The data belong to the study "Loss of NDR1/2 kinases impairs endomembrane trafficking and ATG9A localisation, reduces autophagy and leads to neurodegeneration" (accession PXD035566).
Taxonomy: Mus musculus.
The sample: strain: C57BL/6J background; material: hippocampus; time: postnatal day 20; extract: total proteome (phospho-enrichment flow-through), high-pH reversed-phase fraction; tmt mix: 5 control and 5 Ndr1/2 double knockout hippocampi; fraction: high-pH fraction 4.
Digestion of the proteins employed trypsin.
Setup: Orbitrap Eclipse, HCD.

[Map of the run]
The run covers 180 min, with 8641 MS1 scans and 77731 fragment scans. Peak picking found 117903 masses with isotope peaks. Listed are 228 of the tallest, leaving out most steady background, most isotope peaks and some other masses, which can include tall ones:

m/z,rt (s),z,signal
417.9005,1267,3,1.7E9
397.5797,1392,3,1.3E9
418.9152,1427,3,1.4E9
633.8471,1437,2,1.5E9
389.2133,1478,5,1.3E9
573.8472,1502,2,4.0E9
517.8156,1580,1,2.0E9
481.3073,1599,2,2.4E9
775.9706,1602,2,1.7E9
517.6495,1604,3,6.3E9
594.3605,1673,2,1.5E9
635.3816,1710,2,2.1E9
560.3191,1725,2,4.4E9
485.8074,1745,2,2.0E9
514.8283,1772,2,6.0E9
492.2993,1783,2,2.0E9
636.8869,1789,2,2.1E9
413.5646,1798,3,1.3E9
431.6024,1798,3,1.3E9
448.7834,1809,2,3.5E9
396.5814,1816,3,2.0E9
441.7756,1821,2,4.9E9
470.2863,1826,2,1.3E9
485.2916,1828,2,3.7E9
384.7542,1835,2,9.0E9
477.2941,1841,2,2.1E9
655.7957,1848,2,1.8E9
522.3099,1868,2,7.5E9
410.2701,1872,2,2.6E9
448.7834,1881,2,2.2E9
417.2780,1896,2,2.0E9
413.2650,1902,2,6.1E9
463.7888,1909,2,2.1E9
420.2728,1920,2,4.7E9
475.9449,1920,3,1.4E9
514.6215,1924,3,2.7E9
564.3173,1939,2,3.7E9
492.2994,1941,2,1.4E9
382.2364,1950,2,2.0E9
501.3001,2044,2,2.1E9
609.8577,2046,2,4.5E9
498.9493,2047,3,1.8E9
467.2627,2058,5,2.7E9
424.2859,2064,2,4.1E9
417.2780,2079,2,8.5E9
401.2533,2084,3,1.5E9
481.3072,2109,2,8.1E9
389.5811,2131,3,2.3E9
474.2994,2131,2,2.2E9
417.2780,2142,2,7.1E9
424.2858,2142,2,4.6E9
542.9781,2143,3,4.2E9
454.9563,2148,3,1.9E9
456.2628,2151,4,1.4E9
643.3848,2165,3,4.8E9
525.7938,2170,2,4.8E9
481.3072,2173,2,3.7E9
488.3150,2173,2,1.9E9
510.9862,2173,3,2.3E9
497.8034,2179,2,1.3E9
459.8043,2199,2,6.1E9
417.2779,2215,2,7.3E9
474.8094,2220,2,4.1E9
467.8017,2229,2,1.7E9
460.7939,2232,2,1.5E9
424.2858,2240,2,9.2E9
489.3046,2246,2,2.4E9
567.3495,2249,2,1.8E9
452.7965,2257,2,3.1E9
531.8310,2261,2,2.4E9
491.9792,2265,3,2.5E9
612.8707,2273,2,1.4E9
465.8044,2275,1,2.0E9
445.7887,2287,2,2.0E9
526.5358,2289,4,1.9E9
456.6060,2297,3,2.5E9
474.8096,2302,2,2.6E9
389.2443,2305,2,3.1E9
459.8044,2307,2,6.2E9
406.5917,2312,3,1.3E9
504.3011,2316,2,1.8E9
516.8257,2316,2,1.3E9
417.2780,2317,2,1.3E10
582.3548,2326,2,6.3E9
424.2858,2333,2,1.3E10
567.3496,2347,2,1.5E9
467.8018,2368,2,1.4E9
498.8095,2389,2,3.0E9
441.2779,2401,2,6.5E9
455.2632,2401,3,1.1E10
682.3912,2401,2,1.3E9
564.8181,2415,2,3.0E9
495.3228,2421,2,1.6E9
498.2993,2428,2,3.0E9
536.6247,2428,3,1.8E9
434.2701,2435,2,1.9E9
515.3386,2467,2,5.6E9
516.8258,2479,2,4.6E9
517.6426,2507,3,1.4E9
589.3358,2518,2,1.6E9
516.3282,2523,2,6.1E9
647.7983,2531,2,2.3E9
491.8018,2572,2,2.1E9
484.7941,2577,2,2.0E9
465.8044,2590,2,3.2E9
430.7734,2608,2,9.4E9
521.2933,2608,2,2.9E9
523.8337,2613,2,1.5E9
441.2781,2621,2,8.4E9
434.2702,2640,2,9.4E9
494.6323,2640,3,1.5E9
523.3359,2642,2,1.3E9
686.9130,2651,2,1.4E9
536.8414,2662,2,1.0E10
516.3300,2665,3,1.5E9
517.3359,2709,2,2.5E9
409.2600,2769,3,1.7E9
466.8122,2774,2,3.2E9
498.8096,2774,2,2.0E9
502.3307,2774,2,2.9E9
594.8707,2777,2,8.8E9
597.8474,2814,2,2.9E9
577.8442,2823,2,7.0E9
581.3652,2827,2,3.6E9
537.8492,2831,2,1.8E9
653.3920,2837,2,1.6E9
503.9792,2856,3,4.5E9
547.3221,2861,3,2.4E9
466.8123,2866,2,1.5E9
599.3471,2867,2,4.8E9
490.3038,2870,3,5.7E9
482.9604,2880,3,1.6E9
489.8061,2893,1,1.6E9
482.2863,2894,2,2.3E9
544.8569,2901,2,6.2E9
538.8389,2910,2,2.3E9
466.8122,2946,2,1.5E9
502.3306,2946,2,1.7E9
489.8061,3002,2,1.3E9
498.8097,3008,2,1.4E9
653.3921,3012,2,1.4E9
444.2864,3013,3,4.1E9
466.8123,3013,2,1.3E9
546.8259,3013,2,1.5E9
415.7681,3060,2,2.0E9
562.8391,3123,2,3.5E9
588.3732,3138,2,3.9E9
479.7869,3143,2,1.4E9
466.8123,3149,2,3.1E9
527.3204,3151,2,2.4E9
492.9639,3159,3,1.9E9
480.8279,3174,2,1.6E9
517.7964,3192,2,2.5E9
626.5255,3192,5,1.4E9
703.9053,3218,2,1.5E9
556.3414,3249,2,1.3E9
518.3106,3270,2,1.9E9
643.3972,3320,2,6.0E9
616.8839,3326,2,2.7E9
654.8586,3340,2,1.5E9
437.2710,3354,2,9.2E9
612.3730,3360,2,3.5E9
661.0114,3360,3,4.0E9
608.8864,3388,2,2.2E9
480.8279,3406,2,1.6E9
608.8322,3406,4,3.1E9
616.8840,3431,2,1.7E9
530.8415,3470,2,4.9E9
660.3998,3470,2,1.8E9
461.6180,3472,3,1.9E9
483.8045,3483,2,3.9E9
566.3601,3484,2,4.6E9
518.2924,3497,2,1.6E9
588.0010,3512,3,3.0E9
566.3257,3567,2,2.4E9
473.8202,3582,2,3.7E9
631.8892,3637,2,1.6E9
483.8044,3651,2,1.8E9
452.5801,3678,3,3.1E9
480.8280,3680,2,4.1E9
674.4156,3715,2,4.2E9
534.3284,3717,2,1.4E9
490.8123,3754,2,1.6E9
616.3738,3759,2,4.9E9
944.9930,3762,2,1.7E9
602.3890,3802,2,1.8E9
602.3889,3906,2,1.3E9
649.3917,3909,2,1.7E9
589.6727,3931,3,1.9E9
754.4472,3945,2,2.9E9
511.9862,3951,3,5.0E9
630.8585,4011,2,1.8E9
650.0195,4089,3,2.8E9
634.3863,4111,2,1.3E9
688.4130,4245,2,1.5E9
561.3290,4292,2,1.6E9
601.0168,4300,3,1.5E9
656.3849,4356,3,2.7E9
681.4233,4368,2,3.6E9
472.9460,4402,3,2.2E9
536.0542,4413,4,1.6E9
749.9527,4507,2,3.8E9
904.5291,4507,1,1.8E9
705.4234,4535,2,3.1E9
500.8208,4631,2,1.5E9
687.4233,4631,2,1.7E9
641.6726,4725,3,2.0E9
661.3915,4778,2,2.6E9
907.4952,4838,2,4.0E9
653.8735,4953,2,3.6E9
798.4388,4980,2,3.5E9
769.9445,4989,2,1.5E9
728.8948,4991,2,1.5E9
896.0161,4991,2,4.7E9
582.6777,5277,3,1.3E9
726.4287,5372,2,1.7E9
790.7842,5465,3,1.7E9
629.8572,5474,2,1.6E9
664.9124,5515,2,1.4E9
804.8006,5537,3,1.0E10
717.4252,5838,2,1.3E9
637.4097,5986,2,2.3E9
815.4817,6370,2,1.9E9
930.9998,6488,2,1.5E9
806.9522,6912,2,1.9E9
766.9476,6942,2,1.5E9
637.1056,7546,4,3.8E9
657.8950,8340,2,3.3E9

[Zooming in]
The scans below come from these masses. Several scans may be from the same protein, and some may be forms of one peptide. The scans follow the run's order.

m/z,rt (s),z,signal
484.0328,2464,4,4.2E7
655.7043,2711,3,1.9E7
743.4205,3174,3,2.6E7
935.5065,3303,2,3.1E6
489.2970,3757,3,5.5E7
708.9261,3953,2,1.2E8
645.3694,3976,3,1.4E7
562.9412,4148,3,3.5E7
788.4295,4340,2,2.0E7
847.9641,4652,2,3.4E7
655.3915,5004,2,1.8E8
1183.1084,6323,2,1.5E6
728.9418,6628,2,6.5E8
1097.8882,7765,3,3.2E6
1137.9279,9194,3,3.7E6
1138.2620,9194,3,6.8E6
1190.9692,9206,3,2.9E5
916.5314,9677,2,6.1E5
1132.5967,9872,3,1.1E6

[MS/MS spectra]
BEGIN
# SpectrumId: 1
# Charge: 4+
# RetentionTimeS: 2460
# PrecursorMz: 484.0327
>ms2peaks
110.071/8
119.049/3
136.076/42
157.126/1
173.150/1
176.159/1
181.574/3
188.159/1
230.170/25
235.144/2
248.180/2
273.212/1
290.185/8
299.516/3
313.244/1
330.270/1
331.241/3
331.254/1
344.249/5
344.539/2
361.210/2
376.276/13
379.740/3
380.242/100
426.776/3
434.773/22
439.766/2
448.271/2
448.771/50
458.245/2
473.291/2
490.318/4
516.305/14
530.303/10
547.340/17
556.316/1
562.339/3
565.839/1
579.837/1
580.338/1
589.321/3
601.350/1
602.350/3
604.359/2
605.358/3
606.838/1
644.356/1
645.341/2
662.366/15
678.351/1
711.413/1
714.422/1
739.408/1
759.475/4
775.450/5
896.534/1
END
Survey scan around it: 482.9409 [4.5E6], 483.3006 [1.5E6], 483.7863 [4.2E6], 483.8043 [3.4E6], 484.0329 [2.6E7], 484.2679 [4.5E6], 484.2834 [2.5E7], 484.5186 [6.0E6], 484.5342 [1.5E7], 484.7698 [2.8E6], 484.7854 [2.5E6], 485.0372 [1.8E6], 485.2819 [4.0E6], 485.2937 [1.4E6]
Annotation: -
First choice: unassigned

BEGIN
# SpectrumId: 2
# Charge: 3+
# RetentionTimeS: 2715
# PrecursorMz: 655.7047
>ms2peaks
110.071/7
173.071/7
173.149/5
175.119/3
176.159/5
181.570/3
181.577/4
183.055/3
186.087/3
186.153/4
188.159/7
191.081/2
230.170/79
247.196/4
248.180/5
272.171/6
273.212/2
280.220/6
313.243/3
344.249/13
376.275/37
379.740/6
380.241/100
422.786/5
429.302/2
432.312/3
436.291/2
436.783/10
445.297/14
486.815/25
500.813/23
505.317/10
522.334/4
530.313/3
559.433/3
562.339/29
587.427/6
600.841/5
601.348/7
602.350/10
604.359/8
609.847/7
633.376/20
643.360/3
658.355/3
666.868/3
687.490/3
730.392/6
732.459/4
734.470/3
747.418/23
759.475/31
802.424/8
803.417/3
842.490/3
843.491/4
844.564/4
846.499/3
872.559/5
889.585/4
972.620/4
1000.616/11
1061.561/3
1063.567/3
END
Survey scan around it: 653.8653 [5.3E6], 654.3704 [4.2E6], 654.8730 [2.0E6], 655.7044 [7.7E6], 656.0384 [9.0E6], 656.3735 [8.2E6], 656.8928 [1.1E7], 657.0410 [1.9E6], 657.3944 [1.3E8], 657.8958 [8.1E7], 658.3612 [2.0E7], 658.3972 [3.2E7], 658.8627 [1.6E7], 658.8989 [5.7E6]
Annotation: {"y1": 376.275, "y2": 505.317, "y3": 562.339, "y4": 633.376, "y5": 747.418, "b1": 587.427, "b3": 759.475, "b3++": 380.241, "b4": 872.559, "b4++": 436.783, "b5": 1000.616, "b5++": 500.813, "b6++": 609.847, "b7++": 666.868, "y5-NH3": 730.392, "b6-H2O++": 600.841, "b7-NH3++": 658.355, "a1": 559.433, "a4": 844.564, "a5": 972.620, "NA internal": 186.087, "whole tag": 230.170, "b6-H2O++ 13C": 601.348}
First choice: [TMT6plex]-K[TMT6plex]GDLQW[Dioxidation]NAGEK[TMT6plex]
Reliability: probable, 90%
Source protein: Clathrin coat assembly protein AP180 (Snap91, Q61548)

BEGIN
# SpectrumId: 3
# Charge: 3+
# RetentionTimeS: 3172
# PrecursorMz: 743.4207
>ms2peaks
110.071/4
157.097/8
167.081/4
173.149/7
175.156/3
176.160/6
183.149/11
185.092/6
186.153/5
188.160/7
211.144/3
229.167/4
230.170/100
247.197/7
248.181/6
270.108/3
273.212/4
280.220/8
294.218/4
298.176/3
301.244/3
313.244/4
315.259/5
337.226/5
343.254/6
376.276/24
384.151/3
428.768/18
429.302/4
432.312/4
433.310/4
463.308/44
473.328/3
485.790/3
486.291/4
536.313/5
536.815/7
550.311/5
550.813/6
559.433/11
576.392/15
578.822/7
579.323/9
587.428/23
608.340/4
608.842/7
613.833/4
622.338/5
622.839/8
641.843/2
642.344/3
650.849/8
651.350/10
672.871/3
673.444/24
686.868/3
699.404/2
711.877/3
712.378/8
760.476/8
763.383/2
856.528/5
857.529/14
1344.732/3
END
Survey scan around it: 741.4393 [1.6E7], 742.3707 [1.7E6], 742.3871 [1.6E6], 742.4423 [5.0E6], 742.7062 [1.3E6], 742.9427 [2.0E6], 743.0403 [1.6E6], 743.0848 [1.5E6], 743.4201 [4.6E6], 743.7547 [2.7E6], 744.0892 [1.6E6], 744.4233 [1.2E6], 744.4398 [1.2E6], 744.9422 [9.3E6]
Annotation: {"y1": 376.276, "y2": 463.308, "y3": 576.392, "y4": 673.444, "y4++": 337.226, "y5": 760.476, "y6": 857.529, "y9++": 536.815, "y12++": 686.868, "b1": 587.428, "b1++": 294.218, "b4": 856.528, "b4++": 428.768, "b5++": 485.790, "b6++": 550.311, "b7++": 578.822, "b8++": 622.338, "b9++": 650.849, "b9-H2O++": 641.843, "a1": 559.433, "PS-CO internal": 157.097, "PS-H2O internal": 167.081, "PL-CO internal": 183.149, "PS internal": 185.092, "PL internal": 211.144, "PGN[Deamidated] internal": 270.108, "SPL internal": 298.176, "PGN[Deamidated]N internal": 384.151, "whole tag": 230.170, "b5++ 13C": 486.291, "b6++ 13C": 550.813, "b7++ 13C": 579.323, "b9-H2O++ 13C": 642.344, "b9++ 13C": 651.350}
First choice: [TMT6plex]-K[TMT6plex]PGN[Deamidated]NEGSGAPSPLSK[TMT6plex]
Reliability: probable, 95%
Source protein: Clathrin coat assembly protein AP180 (Snap91, Q61548)

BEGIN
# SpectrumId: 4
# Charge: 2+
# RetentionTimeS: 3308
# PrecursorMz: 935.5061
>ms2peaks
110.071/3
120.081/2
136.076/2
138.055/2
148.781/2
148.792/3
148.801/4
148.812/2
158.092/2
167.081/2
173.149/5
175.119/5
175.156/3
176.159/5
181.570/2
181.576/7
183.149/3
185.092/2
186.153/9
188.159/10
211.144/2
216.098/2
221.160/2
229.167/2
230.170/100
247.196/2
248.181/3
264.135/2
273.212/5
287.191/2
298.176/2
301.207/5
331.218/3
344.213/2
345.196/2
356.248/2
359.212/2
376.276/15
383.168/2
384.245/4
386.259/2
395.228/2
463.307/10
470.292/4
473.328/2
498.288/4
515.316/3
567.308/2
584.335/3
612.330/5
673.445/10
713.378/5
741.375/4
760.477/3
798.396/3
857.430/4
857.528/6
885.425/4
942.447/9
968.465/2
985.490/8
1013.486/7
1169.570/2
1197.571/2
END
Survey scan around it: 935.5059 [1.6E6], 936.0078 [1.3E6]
Compared with scan 3, this peptide measures about 358.24 Da lighter. The peaks in common include that scan's y1, y2, y4, y5 and y6. Shifted by that mass: that scan's b4 to 498.288 (b3 here).
Annotation: {"y1": 376.276, "y2": 463.307, "y4": 673.445, "y5": 760.477, "y6": 857.528, "b2": 384.245, "b3": 498.288, "b4": 612.330, "b5": 741.375, "b6": 798.396, "b7": 885.425, "b8": 942.447, "b9": 1013.486, "b11": 1197.571, "a2": 356.248, "a3": 470.292, "a4": 584.335, "a5": 713.378, "a7": 857.430, "a9": 985.490, "a11": 1169.570, "SGA internal": 216.098, "SPL internal": 298.176, "PSPL internal": 395.228, "whole tag": 230.170}
First choice: [TMT6plex]-PGNNEGSGAPSPLSK[TMT6plex]
Reliability: confident, 99%
Source protein: Clathrin coat assembly protein AP180 (Snap91, Q61548)

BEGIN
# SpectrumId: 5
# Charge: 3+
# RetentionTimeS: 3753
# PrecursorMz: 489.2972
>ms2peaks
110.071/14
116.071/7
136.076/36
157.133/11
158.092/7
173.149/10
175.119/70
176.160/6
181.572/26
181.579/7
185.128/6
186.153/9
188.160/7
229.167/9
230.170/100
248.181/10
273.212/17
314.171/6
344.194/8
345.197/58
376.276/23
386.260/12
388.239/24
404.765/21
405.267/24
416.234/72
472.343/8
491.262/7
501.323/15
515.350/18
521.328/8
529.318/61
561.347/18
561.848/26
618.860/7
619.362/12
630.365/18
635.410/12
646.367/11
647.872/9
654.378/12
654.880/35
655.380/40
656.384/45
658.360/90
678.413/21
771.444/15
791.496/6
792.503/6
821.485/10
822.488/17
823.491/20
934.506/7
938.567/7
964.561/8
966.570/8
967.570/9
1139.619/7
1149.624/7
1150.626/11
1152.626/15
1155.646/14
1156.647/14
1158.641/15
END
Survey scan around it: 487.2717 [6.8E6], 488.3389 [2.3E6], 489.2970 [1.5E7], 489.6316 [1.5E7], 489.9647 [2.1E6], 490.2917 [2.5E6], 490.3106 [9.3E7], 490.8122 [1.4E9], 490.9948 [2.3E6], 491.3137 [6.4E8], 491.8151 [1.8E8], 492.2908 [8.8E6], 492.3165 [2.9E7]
Annotation: {"y1": 175.119, "y4++": 404.765, "y7++": 561.347, "b1": 345.197, "b2": 416.234, "b3": 529.318, "b4": 658.360, "b5": 771.444, "b6": 934.506, "y1-NH3": 158.092, "y2-NH3": 515.350, "y3-NH3": 678.413, "y4-NH3": 791.496, "a2": 388.239, "a3": 501.323, "a4": 630.365, "AL-CO internal": 157.133, "AL internal": 185.128, "ALE internal": 314.171, "YK[TMT6plex] internal": 521.328, "Imm-Y": 136.076, "whole tag": 230.170}
First choice: [TMT6plex]-DALEIYK[TMT6plex]R
Reliability: confident, 99%
Source protein: Clathrin coat assembly protein AP180 (Snap91, Q61548)

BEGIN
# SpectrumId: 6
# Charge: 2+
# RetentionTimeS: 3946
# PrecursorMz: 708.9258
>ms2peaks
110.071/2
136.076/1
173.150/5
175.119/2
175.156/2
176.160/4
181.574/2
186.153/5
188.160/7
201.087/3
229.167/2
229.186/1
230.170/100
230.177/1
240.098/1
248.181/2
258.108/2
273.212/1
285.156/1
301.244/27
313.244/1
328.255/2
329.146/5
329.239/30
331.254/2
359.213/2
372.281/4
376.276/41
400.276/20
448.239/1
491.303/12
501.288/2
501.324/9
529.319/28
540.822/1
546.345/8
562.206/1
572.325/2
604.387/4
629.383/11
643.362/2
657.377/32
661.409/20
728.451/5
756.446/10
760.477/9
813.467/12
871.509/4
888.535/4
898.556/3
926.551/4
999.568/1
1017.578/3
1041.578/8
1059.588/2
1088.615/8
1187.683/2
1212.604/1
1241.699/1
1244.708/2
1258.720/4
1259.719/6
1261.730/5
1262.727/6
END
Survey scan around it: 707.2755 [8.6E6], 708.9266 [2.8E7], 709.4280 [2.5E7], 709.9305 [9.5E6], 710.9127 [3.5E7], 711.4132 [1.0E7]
Annotation: {"y1": 376.276, "y2": 491.303, "y3": 604.387, "y4": 661.409, "y5": 760.477, "y6": 888.535, "y7": 1017.578, "y8": 1088.615, "b1": 329.239, "b2": 400.276, "b3": 529.319, "b4": 657.377, "b5": 756.446, "b6": 813.467, "b7": 926.551, "b8": 1041.578, "y6-NH3": 871.509, "y7-H2O": 999.568, "a1": 301.244, "a2": 372.281, "a3": 501.324, "a4": 629.383, "a5": 728.451, "a7": 898.556, "AE internal": 201.087, "EQ-H2O internal": 240.098, "EQ internal": 258.108, "QVG internal": 285.156, "AEQ internal": 329.146, "whole tag": 230.170}
First choice: [TMT6plex]-VAEQVGIDK[TMT6plex]
Reliability: confident, 99%
Source protein: Clathrin coat assembly protein AP180 (Snap91, Q61548)

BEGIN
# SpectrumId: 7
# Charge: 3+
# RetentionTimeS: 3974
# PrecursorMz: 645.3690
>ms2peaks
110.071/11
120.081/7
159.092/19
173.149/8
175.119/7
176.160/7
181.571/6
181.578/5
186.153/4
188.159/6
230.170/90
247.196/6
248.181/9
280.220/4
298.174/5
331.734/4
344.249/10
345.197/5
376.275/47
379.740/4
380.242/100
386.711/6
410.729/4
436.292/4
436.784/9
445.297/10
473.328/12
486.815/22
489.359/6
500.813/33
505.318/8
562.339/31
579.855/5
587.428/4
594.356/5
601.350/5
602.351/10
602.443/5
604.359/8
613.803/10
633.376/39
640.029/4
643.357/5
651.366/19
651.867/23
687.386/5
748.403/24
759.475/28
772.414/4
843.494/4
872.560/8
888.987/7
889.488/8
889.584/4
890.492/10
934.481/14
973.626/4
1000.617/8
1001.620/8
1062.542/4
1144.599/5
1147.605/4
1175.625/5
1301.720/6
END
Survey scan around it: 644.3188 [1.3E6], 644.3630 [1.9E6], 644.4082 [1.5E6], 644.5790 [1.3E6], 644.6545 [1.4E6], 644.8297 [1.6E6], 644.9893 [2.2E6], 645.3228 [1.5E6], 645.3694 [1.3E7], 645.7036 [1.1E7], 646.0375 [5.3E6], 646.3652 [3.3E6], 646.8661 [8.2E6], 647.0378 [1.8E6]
Against scan 2, this peptide measures about 31.01 Da lighter. Shared peaks include that scan's b4, b4++, b5, b5++, y1, y2, y3 and y4. Shifted by that mass, divided by the ion's charge: scan 2's b7++ to 651.366.
Annotation: {"y1": 376.275, "y2": 505.318, "y3": 562.339, "y4": 633.376, "y5": 748.403, "y6": 934.481, "y7": 1062.542, "y8": 1175.625, "b1": 587.428, "b3": 759.475, "b3++": 380.242, "b4": 872.560, "b4++": 436.784, "b5": 1000.617, "b5++": 500.813, "b7": 1301.720, "b7++": 651.366, "Imm-W": 159.092, "whole tag": 230.170, "b7++ 13C": 651.867, "b5 13C": 1001.620}
First choice: [TMT6plex]-K[TMT6plex]GDLQWN[Deamidated]AGEK[TMT6plex]
Reliability: confident, 99%
Source protein: Clathrin coat assembly protein AP180 (Snap91, Q61548)

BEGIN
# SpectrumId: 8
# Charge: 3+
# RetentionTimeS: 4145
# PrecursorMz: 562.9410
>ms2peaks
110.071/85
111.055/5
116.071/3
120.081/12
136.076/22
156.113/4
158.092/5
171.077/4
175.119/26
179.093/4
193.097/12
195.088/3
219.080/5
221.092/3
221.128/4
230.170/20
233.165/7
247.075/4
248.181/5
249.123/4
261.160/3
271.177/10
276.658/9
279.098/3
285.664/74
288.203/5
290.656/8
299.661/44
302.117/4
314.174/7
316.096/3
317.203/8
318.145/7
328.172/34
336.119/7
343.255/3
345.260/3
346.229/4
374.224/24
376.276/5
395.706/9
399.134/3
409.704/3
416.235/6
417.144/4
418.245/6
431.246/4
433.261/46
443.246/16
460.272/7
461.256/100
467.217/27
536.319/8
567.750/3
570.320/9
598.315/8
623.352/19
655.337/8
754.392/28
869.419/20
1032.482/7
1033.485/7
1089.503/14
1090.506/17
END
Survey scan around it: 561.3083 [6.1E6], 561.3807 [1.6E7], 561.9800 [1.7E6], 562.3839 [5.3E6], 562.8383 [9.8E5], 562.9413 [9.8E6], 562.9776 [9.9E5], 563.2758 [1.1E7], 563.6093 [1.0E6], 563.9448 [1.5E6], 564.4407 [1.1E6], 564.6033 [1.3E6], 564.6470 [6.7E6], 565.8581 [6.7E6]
Annotation: {"y1": 175.119, "y2": 288.203, "y4": 536.319, "y5": 623.352, "y6": 754.392, "y7": 869.419, "y8": 1032.482, "y9": 1089.503, "b1": 317.203, "b2": 374.224, "b3": 461.256, "b4": 598.315, "b4++": 299.661, "b5": 655.337, "b5++": 328.172, "b6++": 409.704, "b7++": 467.217, "y1-NH3": 158.092, "y2-NH3": 271.177, "y3-NH3": 418.245, "b3-H2O": 443.246, "b4-H2O++": 290.656, "a2": 346.229, "a3": 433.261, "a4": 570.320, "GY-CO internal": 193.097, "HG internal": 195.088, "MS internal": 219.080, "GY internal": 221.092, "TF-CO internal": 221.128, "FI-CO internal": 233.165, "DM internal": 247.075, "TF internal": 249.123, "FI internal": 261.160, "YD internal": 279.098, "GYD internal": 336.119, "Imm-H": 110.071, "Imm-F": 120.081, "Imm-Y": 136.076, "whole tag": 230.170, "y8 13C": 1033.485, "y9 13C": 1090.506}
First choice: [TMT6plex]-SGSHGYDMSTFIR
Reliability: confident, 99%
Source protein: Clathrin coat assembly protein AP180 (Snap91, Q61548)

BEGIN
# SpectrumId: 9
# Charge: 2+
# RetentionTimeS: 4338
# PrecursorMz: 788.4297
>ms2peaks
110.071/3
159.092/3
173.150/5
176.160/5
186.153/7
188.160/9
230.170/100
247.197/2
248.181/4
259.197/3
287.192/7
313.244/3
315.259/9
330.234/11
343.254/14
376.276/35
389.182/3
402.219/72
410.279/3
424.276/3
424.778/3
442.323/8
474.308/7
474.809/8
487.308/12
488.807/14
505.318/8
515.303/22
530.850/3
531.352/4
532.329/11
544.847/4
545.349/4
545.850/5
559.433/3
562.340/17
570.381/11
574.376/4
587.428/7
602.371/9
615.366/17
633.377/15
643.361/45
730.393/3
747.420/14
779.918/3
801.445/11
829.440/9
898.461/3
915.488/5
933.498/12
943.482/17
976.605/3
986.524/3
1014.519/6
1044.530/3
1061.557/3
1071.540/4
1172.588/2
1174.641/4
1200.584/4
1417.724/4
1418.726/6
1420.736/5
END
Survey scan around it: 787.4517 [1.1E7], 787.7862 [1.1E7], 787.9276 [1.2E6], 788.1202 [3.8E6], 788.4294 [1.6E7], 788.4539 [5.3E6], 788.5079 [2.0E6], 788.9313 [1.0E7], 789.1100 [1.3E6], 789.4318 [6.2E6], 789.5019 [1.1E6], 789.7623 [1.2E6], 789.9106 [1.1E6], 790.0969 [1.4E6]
Compared with scan 7, the neutral mass is about 358.24 Da lighter. Recurring here: that scan's y1, y2, y3 and y4. Moved by the same mass: that scan's b7 to 943.482 (b6 here).
Annotation: {"y1": 376.276, "y2": 505.318, "y3": 562.340, "y4": 633.377, "y5": 747.420, "y6": 933.498, "y7": 1061.557, "y8": 1174.641, "b1": 287.192, "b2": 402.219, "b3": 515.303, "b4": 643.361, "b5": 829.440, "b6": 943.482, "b7": 1014.519, "b8": 1071.540, "b9": 1200.584, "y4-H2O": 615.366, "y5-NH3": 730.393, "y6-H2O": 915.488, "y7-NH3": 1044.530, "a1": 259.197, "a3": 487.308, "a5": 801.445, "a7": 986.524, "a9": 1172.588, "p-NH3++": 779.918, "Imm-W": 159.092, "whole tag": 230.170}
First choice: [TMT6plex]-GDLQWNAGEK[TMT6plex]
Reliability: confident, 99%
Source protein: Clathrin coat assembly protein AP180 (Snap91, Q61548)

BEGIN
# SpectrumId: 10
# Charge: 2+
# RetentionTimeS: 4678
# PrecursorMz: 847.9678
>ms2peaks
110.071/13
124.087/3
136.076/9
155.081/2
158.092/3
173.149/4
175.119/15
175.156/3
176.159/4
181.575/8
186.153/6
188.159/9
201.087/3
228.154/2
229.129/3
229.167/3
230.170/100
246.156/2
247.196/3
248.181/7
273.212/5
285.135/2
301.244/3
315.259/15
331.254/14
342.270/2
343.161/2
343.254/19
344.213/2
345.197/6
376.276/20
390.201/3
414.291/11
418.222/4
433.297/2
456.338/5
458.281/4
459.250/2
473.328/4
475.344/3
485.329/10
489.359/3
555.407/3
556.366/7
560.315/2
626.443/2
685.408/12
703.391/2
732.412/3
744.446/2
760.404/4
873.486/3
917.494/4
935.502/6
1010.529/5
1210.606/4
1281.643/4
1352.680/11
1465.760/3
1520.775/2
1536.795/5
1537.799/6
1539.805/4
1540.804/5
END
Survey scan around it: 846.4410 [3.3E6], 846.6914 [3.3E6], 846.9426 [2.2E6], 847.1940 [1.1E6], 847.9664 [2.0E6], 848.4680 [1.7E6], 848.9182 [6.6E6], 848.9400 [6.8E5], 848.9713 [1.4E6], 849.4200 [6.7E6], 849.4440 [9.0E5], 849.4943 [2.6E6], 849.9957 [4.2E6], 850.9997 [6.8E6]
Annotation: {"y1": 175.119, "y2": 246.156, "y6": 560.315, "y10": 1010.529, "y12": 1210.606, "y13": 1281.643, "y14": 1352.680, "b1": 343.254, "b2": 414.291, "b3": 485.329, "b4": 556.366, "b5": 685.408, "b7": 935.502, "y1-NH3": 158.092, "y2-NH3": 229.129, "b7-H2O": 917.494, "a1": 315.259, "AAAQ[Deamidated] internal": 343.161, "Imm-Y": 136.076, "whole tag": 230.170}
First choice: [TMT6plex]-IAAAQ[Deamidated]YSVTGSAVAR
Reliability: confident, 99%
Source protein: Clathrin coat assembly protein AP180 (Snap91, Q61548)

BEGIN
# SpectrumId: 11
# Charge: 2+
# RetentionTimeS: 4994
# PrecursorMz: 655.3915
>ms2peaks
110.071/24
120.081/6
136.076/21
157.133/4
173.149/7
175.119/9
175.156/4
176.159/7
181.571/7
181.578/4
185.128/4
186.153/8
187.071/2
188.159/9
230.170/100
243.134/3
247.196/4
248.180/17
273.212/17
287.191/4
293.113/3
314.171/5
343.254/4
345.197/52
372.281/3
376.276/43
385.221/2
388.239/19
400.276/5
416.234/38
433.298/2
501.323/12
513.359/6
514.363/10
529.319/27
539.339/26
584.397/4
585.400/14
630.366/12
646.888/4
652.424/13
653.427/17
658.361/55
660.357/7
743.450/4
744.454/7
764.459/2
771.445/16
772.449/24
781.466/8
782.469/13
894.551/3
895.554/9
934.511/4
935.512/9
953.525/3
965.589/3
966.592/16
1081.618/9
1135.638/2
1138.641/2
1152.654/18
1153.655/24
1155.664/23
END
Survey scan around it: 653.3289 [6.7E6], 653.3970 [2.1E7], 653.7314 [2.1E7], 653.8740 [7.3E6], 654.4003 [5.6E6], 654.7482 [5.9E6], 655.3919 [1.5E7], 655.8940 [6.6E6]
Relative to scan 5, this peptide measures about 156.10 Da lighter. The peaks in common include scan 5's b1, b2, b3, b4, b5 and b6.
Annotation: {"y1": 376.276, "y2": 539.339, "y3": 652.424, "y4": 781.466, "y5": 894.551, "y6": 965.589, "b1": 345.197, "b2": 416.234, "b3": 529.319, "b4": 658.361, "b5": 771.445, "b6": 934.511, "a2": 388.239, "a3": 501.323, "a4": 630.366, "a5": 743.450, "AL-CO internal": 157.133, "AL internal": 185.128, "LE internal": 243.134, "ALE internal": 314.171, "Imm-Y": 136.076, "whole tag": 230.170}
First choice: [TMT6plex]-DALEIYK[TMT6plex]
Reliability: confident, 99%
Source protein: Clathrin coat assembly protein AP180 (Snap91, Q61548)

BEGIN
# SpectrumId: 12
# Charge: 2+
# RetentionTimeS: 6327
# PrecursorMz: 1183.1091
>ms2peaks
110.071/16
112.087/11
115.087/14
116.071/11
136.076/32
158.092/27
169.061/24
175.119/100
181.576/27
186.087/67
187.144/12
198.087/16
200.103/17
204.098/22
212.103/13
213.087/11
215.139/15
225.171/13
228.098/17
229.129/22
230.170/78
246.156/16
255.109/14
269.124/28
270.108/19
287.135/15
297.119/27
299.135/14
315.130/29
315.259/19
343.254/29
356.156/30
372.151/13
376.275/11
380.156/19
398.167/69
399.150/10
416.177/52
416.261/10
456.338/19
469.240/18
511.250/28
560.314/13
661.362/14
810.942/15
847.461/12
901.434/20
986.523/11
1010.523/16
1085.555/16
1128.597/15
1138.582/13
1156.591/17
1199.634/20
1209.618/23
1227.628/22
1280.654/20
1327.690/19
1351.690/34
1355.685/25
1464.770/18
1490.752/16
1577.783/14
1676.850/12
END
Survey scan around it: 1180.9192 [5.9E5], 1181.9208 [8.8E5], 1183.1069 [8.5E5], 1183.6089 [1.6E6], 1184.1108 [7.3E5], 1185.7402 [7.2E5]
Against scan 10, this peptide measures about 670.28 Da heavier. Shared peaks include that scan's y1, y2, y6 and y10. Moved by the same mass: that scan's b5 to 1355.685 (b13 here).
Annotation: {"y1": 175.119, "y2": 246.156, "y4": 416.261, "y6": 560.314, "y7": 661.362, "y9": 847.461, "y10": 1010.523, "y11": 1138.582, "y12": 1209.618, "y13": 1280.654, "y14": 1351.690, "y15": 1464.770, "y16++": 810.942, "b3": 315.130, "b4": 416.177, "b8": 901.434, "b10": 1085.555, "b11": 1156.591, "b12": 1227.628, "b13": 1355.685, "y1-NH3": 158.092, "y2-NH3": 229.129, "b2-H2O": 169.061, "b3-H2O": 297.119, "b4-H2O": 398.167, "b4-NH3": 399.150, "b5-H2O": 511.250, "a3": 287.135, "a11": 1128.597, "a12": 1199.634, "a13": 1327.690, "GQ internal": 186.087, "TL-CO internal": 187.144, "AQ internal": 200.103, "TL internal": 215.139, "Imm-R-NH3": 112.087, "Imm-Y": 136.076}
First choice: [Acetyl]-SGQTLTDRIAAAQYSVTGSAVAR
Reliability: confident, 99%
Source protein: Clathrin coat assembly protein AP180 (Snap91, Q61548)

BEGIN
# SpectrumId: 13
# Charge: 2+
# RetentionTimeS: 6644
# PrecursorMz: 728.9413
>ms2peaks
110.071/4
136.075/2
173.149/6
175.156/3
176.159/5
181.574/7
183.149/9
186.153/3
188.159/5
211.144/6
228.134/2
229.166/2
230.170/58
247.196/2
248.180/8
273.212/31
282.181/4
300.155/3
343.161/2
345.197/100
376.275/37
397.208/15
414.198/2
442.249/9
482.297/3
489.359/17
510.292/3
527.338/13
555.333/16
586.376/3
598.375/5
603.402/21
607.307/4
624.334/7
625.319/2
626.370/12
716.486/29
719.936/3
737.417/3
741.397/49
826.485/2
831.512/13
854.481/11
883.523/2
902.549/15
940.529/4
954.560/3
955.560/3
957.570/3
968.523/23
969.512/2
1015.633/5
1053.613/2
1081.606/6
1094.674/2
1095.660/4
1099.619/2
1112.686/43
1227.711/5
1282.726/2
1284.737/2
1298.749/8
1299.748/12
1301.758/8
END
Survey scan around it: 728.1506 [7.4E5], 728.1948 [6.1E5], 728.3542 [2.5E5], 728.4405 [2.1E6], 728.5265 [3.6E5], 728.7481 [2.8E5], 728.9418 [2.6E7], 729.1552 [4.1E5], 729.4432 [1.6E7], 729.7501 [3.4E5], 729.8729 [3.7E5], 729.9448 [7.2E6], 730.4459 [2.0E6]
Annotation: {"y1": 376.275, "y2": 489.359, "y3": 603.402, "y4": 716.486, "y5": 831.512, "y6": 902.549, "y7": 1015.633, "y8": 1112.686, "b1": 345.197, "b2": 442.249, "b3": 555.333, "b4": 626.370, "b5": 741.397, "b6": 854.481, "b7": 968.523, "b8": 1081.606, "y3-NH3": 586.376, "y8-H2O": 1094.674, "y8-NH3": 1095.660, "a3": 527.338, "a4": 598.375, "a6": 826.485, "a7": 940.529, "a8": 1053.613, "p-H2O++": 719.936, "PL-CO internal": 183.149, "PL internal": 211.144, "LN internal": 228.134, "PLA internal": 282.181, "LAD internal": 300.155, "DLN internal": 343.161, "PLAD internal": 397.208, "ADLN internal": 414.198, "PLADL internal": 510.292, "PLADLN internal": 624.334, "whole tag": 230.170}
First choice: [TMT6plex]-DPLADLNIK[TMT6plex]
Reliability: confident, 99%
Source protein: Clathrin coat assembly protein AP180 (Snap91, Q61548)

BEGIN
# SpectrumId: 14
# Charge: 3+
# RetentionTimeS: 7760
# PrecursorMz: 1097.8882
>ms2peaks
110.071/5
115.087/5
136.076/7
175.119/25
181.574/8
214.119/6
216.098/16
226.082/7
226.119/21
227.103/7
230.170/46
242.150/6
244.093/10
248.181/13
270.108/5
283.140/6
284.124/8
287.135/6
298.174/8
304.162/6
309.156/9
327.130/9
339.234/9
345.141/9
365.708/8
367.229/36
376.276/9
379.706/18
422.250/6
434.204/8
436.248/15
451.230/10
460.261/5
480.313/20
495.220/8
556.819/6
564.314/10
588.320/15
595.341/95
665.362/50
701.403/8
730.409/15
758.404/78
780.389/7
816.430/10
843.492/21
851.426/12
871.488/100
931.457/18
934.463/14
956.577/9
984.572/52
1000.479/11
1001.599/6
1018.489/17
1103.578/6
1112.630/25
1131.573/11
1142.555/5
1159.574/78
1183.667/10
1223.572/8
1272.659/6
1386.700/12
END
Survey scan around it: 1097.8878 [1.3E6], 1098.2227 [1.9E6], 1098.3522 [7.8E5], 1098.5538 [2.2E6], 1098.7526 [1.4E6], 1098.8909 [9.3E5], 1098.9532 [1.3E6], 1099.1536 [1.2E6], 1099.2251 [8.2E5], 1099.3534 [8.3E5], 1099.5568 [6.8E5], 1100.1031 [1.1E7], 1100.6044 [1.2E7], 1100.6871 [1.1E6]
Annotation: {"y1": 175.119, "y2": 304.162, "y3": 451.230, "y3++": 226.119, "y4": 564.314, "y5": 665.362, "y6": 780.389, "y7": 851.426, "y10": 1223.572, "b1": 367.229, "b2": 480.313, "b3": 595.341, "b3++": 298.174, "b4": 758.404, "b4++": 379.706, "b5": 871.488, "b5++": 436.248, "b6": 984.572, "b7": 1112.630, "b7++": 556.819, "b8": 1183.667, "y2-NH3": 287.135, "y3-NH3": 434.204, "y8-CH4SO": 934.463, "y10-CH4SO": 1159.574, "y11-CH4SO": 1272.659, "y12-CH4SO": 1386.700, "a1": 339.234, "a4": 730.409, "a5": 843.492, "a6": 956.577, "NV internal": 214.119, "TN internal": 216.098, "NE-H2O internal": 226.082, "IQ internal": 242.150, "NE internal": 244.093, "TNE-H2O internal": 327.130, "TNE internal": 345.141, "Imm-H": 110.071, "Imm-Y": 136.076, "whole tag": 230.170}
First choice: [TMT6plex]-HLDYLIQATNETNVNIPQM[Oxidation]ADTLFER
Reliability: confident, 99%
Source protein: Clathrin coat assembly protein AP180 (Snap91, Q61548)

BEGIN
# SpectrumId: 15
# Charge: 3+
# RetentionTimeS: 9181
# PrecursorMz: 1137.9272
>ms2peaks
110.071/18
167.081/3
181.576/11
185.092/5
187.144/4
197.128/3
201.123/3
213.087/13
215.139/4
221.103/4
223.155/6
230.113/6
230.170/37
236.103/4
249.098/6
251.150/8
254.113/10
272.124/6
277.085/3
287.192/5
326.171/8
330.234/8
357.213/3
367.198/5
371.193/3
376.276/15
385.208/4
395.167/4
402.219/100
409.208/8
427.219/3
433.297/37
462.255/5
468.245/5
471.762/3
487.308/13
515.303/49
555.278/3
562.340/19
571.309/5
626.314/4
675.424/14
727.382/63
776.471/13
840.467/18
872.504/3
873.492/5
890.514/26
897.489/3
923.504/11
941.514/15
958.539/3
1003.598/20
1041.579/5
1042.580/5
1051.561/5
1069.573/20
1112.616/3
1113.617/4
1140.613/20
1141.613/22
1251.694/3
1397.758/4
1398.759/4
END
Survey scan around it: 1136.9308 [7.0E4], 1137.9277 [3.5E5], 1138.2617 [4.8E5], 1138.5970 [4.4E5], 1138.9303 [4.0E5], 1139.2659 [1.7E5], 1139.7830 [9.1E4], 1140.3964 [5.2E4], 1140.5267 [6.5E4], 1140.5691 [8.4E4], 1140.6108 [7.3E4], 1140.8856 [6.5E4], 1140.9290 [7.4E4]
Annotation: {"y1": 376.276, "y2": 433.297, "y3": 562.340, "y4": 675.424, "y5": 776.471, "y6": 890.514, "y7": 1003.598, "y10": 1397.758, "b1": 287.192, "b2": 402.219, "b3": 515.303, "b5": 727.382, "b6": 840.467, "b7": 941.514, "b8": 1069.573, "b9": 1140.613, "y6-H2O": 872.504, "y6-NH3": 873.492, "y9-NH3": 1251.694, "b7-H2O": 923.504, "b8-H2O": 1051.561, "a3": 487.308, "a8": 1041.579, "a9": 1112.616, "PS-H2O internal": 167.081, "PS internal": 185.092, "LT-CO internal": 187.144, "LT-H2O internal": 197.128, "SL internal": 201.123, "PD internal": 213.087, "LT internal": 215.139, "HL-CO internal": 223.155, "TQ internal": 230.113, "HL internal": 251.150, "PSS-H2O internal": 254.113, "PSS internal": 272.124, "M[Oxidation]E internal": 277.085, "DIP internal": 326.171, "LEQ internal": 371.193, "PSSL internal": 385.208, "EQH internal": 395.167, "PDLT internal": 427.219, "PDLTQ internal": 555.278, "PDLTQA internal": 626.314, "Imm-H": 110.071, "whole tag": 230.170, "a8 13C": 1042.580, "a9 13C": 1113.617, "b9 13C": 1141.613, "y10 13C": 1398.759}
First choice: [TMT6plex]-GDIPDLTQAPSSLM[Oxidation]ETLEQHLNTLEGK[TMT6plex]
Reliability: confident, 99%
Source protein: Clathrin coat assembly protein AP180 (Snap91, Q61548)

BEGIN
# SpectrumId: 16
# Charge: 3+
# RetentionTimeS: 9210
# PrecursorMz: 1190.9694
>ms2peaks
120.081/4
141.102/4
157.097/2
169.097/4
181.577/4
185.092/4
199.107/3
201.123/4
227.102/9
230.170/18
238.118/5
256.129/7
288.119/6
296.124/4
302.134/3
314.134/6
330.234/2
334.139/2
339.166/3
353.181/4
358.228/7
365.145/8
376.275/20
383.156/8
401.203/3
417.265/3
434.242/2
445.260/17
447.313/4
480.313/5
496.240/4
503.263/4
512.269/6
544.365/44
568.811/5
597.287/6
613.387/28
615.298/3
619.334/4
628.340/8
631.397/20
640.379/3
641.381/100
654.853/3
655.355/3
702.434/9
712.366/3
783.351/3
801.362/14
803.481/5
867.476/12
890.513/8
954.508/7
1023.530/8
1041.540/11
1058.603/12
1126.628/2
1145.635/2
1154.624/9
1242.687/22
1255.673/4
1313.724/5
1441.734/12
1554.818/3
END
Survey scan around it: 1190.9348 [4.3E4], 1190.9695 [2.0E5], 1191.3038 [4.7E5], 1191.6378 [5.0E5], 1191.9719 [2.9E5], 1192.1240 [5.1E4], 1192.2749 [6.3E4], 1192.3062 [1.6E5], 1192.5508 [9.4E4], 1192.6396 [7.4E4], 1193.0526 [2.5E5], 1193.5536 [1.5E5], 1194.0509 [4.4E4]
Annotation: {"y1": 376.275, "y2": 447.313, "y3": 544.365, "y4": 631.397, "y5": 702.434, "y6": 803.481, "y7": 890.513, "y9": 1058.603, "y10": 1145.635, "y11": 1242.687, "y12": 1313.724, "b2": 358.228, "b3": 445.260, "b5": 641.381, "b7": 867.476, "b8": 954.508, "b9": 1041.540, "b10": 1154.624, "b11": 1255.673, "b13": 1441.734, "b14": 1554.818, "y4-H2O": 613.387, "b9-H2O": 1023.530, "a2": 330.234, "a3": 417.265, "a10": 1126.628, "AP-CO internal": 141.102, "SP-CO internal": 157.097, "AP internal": 169.097, "SP internal": 185.092, "PE-CO internal": 199.107, "SL internal": 201.123, "PE internal": 227.102, "ASP-H2O internal": 238.118, "ASP internal": 256.129, "TAD internal": 288.119, "PES-H2O internal": 296.124, "SVD internal": 302.134, "PES internal": 314.134, "DAF internal": 334.139, "APSP internal": 353.181, "LTAD internal": 401.203, "PVPESS internal": 597.287, "PESSLT internal": 615.298, "Imm-F": 120.081, "whole tag": 230.170}
First choice: [TMT6plex]-GASPVPESSLTADLLSVDAFAAPSPASTASPAK[TMT6plex]
Reliability: confident, 99%
Source protein: Clathrin coat assembly protein AP180 (Snap91, Q61548)

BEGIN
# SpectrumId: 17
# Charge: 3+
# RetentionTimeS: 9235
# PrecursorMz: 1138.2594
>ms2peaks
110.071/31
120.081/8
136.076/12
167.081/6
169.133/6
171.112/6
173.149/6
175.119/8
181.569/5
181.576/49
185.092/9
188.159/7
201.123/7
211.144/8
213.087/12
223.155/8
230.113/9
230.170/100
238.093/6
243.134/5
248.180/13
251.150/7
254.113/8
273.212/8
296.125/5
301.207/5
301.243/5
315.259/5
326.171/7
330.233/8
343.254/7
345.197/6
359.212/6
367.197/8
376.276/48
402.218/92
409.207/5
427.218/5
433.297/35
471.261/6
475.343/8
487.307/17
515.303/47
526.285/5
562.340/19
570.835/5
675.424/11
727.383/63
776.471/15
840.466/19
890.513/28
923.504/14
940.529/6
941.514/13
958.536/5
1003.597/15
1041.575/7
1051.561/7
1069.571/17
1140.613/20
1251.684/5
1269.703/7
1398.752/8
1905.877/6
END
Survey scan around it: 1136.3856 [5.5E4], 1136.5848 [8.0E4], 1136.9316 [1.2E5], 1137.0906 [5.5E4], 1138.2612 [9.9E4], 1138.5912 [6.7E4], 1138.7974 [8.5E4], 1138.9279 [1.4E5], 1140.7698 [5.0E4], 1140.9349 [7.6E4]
Compared with scan 15, the neutral mass is about 1.00 Da heavier. Shared peaks include that scan's b9, y1, y2, y3, y4, y5, y6 and y7. Shifted by that mass: scan 15's y10 to 1398.752.
Annotation: {"y1": 376.276, "y2": 433.297, "y3": 562.340, "y4": 675.424, "y5": 776.471, "y6": 890.513, "y7": 1003.597, "y8++": 570.835, "y9": 1269.703, "y10": 1398.752, "b2": 402.218, "b3": 515.303, "b5": 727.383, "b6": 840.466, "b7": 941.514, "b8": 1069.571, "b9": 1140.613, "y9-H2O": 1251.684, "b7-H2O": 923.504, "b8-H2O": 1051.561, "a3": 487.307, "a8": 1041.575, "PS-H2O internal": 167.081, "PS internal": 185.092, "SL internal": 201.123, "IP internal": 211.144, "PD internal": 213.087, "HL-CO internal": 223.155, "TQ internal": 230.113, "LE internal": 243.134, "HL internal": 251.150, "DIP internal": 326.171, "PDLT internal": 427.218, "Imm-H": 110.071, "whole tag": 230.170}
First choice: [TMT6plex]-GDIPDLTQAPSSLM[Oxidation]ETLEQ[Deamidated]HLNTLEGK[TMT6plex]
Reliability: likely, 80%
Alternative assignments: [TMT6plex]-GDIPDLTQAPSSLM[Oxidation]ETLEQHLNTLEGK[TMT6plex] as its M+1 isotope, unlikely, 10%
The 1 Da shift has two readings: isotope or deamidation.
Source protein: Clathrin coat assembly protein AP180 (Snap91, Q61548)

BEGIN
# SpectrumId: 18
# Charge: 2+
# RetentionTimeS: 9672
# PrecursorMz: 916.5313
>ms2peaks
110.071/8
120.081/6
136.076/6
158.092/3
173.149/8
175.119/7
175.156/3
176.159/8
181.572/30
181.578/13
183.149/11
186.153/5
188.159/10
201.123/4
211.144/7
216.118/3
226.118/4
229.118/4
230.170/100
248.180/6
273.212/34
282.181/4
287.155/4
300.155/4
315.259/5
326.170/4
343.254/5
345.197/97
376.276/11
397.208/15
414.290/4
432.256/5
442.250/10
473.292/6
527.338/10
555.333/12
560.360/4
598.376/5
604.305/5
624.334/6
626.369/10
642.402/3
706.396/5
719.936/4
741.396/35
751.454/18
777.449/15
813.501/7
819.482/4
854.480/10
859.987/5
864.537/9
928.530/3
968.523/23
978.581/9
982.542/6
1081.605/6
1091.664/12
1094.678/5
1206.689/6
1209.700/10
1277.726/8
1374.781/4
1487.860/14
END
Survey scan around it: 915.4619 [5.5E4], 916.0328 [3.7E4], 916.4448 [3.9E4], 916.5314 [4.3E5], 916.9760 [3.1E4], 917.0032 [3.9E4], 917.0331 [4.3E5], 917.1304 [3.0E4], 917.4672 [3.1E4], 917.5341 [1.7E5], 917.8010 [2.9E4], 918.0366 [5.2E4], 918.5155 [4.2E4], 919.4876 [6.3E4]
Compared with scan 13, this peptide measures about 375.18 Da heavier. Shared peaks include scan 13's b1, b2, b3, b4, b5, b6, b7 and b8. Moved by the same mass: that scan's y1 to 751.454 (y4 here), y2 to 864.537 (y5 here), y3 to 978.581 (y6 here), y4 to 1091.664 (y7 here), y5 to 1206.689 (y8 here).
Annotation: {"y4": 751.454, "y5": 864.537, "y6": 978.581, "y7": 1091.664, "y8": 1206.689, "y9": 1277.726, "y11": 1487.860, "b1": 345.197, "b2": 442.250, "b3": 555.333, "b4": 626.369, "b5": 741.396, "b6": 854.480, "b7": 968.523, "b8": 1081.605, "b9++": 719.936, "b10++": 777.449, "a3": 527.338, "a4": 598.376, "PL-CO internal": 183.149, "DL-CO internal": 201.123, "PL internal": 211.144, "DL internal": 229.118, "PLA internal": 282.181, "LAD internal": 300.155, "PLAD internal": 397.208, "K[TMT6plex]D internal": 473.292, "PLADLN internal": 624.334, "Imm-F": 120.081, "whole tag": 230.170}
First choice: [TMT6plex]-DPLADLNIK[TMT6plex]DFL
Reliability: confident, 99%
Source protein: Clathrin coat assembly protein AP180 (Snap91, Q61548)

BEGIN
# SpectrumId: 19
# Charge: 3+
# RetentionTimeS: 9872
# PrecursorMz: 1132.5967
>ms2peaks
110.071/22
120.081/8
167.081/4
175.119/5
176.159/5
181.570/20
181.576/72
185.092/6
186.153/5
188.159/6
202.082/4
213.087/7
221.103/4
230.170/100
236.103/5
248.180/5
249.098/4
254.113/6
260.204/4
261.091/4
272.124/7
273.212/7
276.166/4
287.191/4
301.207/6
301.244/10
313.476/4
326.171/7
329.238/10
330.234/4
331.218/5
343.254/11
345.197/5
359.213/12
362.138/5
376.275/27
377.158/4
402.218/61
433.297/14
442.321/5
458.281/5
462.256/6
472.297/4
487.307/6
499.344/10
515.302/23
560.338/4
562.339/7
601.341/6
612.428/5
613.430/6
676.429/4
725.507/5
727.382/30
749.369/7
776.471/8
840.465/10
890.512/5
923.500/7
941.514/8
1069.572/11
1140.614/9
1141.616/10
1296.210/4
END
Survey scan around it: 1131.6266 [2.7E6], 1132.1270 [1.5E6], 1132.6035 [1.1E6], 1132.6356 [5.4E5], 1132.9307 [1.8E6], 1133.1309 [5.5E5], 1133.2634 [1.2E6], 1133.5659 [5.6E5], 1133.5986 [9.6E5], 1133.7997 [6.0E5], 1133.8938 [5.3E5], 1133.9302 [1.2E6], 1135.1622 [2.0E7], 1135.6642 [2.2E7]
Compared with scan 15, this peptide measures about 15.99 Da lighter. Recurring here: scan 15's b7, b8, b9, y1, y2, y3, y5 and y6.
Annotation: {"y1": 376.275, "y2": 433.297, "y3": 562.339, "y5": 776.471, "y6": 890.512, "b1": 287.191, "b2": 402.218, "b3": 515.302, "b5": 727.382, "b6": 840.465, "b7": 941.514, "b8": 1069.572, "b9": 1140.614, "b7-H2O": 923.500, "a3": 487.307, "PSS-H2O internal": 254.113, "PSS internal": 272.124, "DIP internal": 326.171, "MET internal": 362.138, "Imm-H": 110.071, "whole tag": 230.170, "b9 13C": 1141.616}
First choice: [TMT6plex]-GDIPDLTQAPSSLMETLEQHLNTLEGK[TMT6plex]
Reliability: confident, 99%
Source protein: Clathrin coat assembly protein AP180 (Snap91, Q61548)

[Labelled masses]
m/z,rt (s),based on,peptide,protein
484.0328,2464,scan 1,unknown,-
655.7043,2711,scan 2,[TMT6plex]-K[TMT6plex]GDLQW[Dioxidation]NAGEK[TMT6plex],Snap91
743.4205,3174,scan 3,[TMT6plex]-K[TMT6plex]PGN[Deamidated]NEGSGAPSPLSK[TMT6plex],Snap91
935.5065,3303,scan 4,[TMT6plex]-PGNNEGSGAPSPLSK[TMT6plex],Snap91
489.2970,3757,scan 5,[TMT6plex]-DALEIYK[TMT6plex]R,Snap91
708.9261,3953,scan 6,[TMT6plex]-VAEQVGIDK[TMT6plex],Snap91
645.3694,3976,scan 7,[TMT6plex]-K[TMT6plex]GDLQWN[Deamidated]AGEK[TMT6plex],Snap91
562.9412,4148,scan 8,[TMT6plex]-SGSHGYDMSTFIR,Snap91
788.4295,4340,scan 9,[TMT6plex]-GDLQWNAGEK[TMT6plex],Snap91
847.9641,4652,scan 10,[TMT6plex]-IAAAQ[Deamidated]YSVTGSAVAR,Snap91
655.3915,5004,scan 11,[TMT6plex]-DALEIYK[TMT6plex],Snap91
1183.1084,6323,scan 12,[Acetyl]-SGQTLTDRIAAAQYSVTGSAVAR,Snap91
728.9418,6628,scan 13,[TMT6plex]-DPLADLNIK[TMT6plex],Snap91
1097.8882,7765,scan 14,[TMT6plex]-HLDYLIQATNETNVNIPQM[Oxidation]ADTLFER,Snap91
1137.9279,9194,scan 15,[TMT6plex]-GDIPDLTQAPSSLM[Oxidation]ETLEQHLNTLEGK[TMT6plex],Snap91
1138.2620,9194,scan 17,[TMT6plex]-GDIPDLTQAPSSLM[Oxidation]ETLEQ[Deamidated]HLNTLEGK[TMT6plex] (uncertain),Snap91
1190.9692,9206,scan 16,[TMT6plex]-GASPVPESSLTADLLSVDAFAAPSPASTASPAK[TMT6plex],Snap91
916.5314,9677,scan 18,[TMT6plex]-DPLADLNIK[TMT6plex]DFL,Snap91
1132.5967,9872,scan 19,[TMT6plex]-GDIPDLTQAPSSLMETLEQHLNTLEGK[TMT6plex],Snap91

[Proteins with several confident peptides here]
- Scans 2, 3, 4, 5, 6, 7, 8, 9, 10, 11, 12, 13, 14, 15, 16, 17, 18 and 19: 15 peptides of Clathrin coat assembly protein AP180 (Snap91, Q61548). These scans cover residues 2-24, 41-66, 113-125, 232-239, 253-304, 598-630, 775-785 and 890-901 of its 901 residues.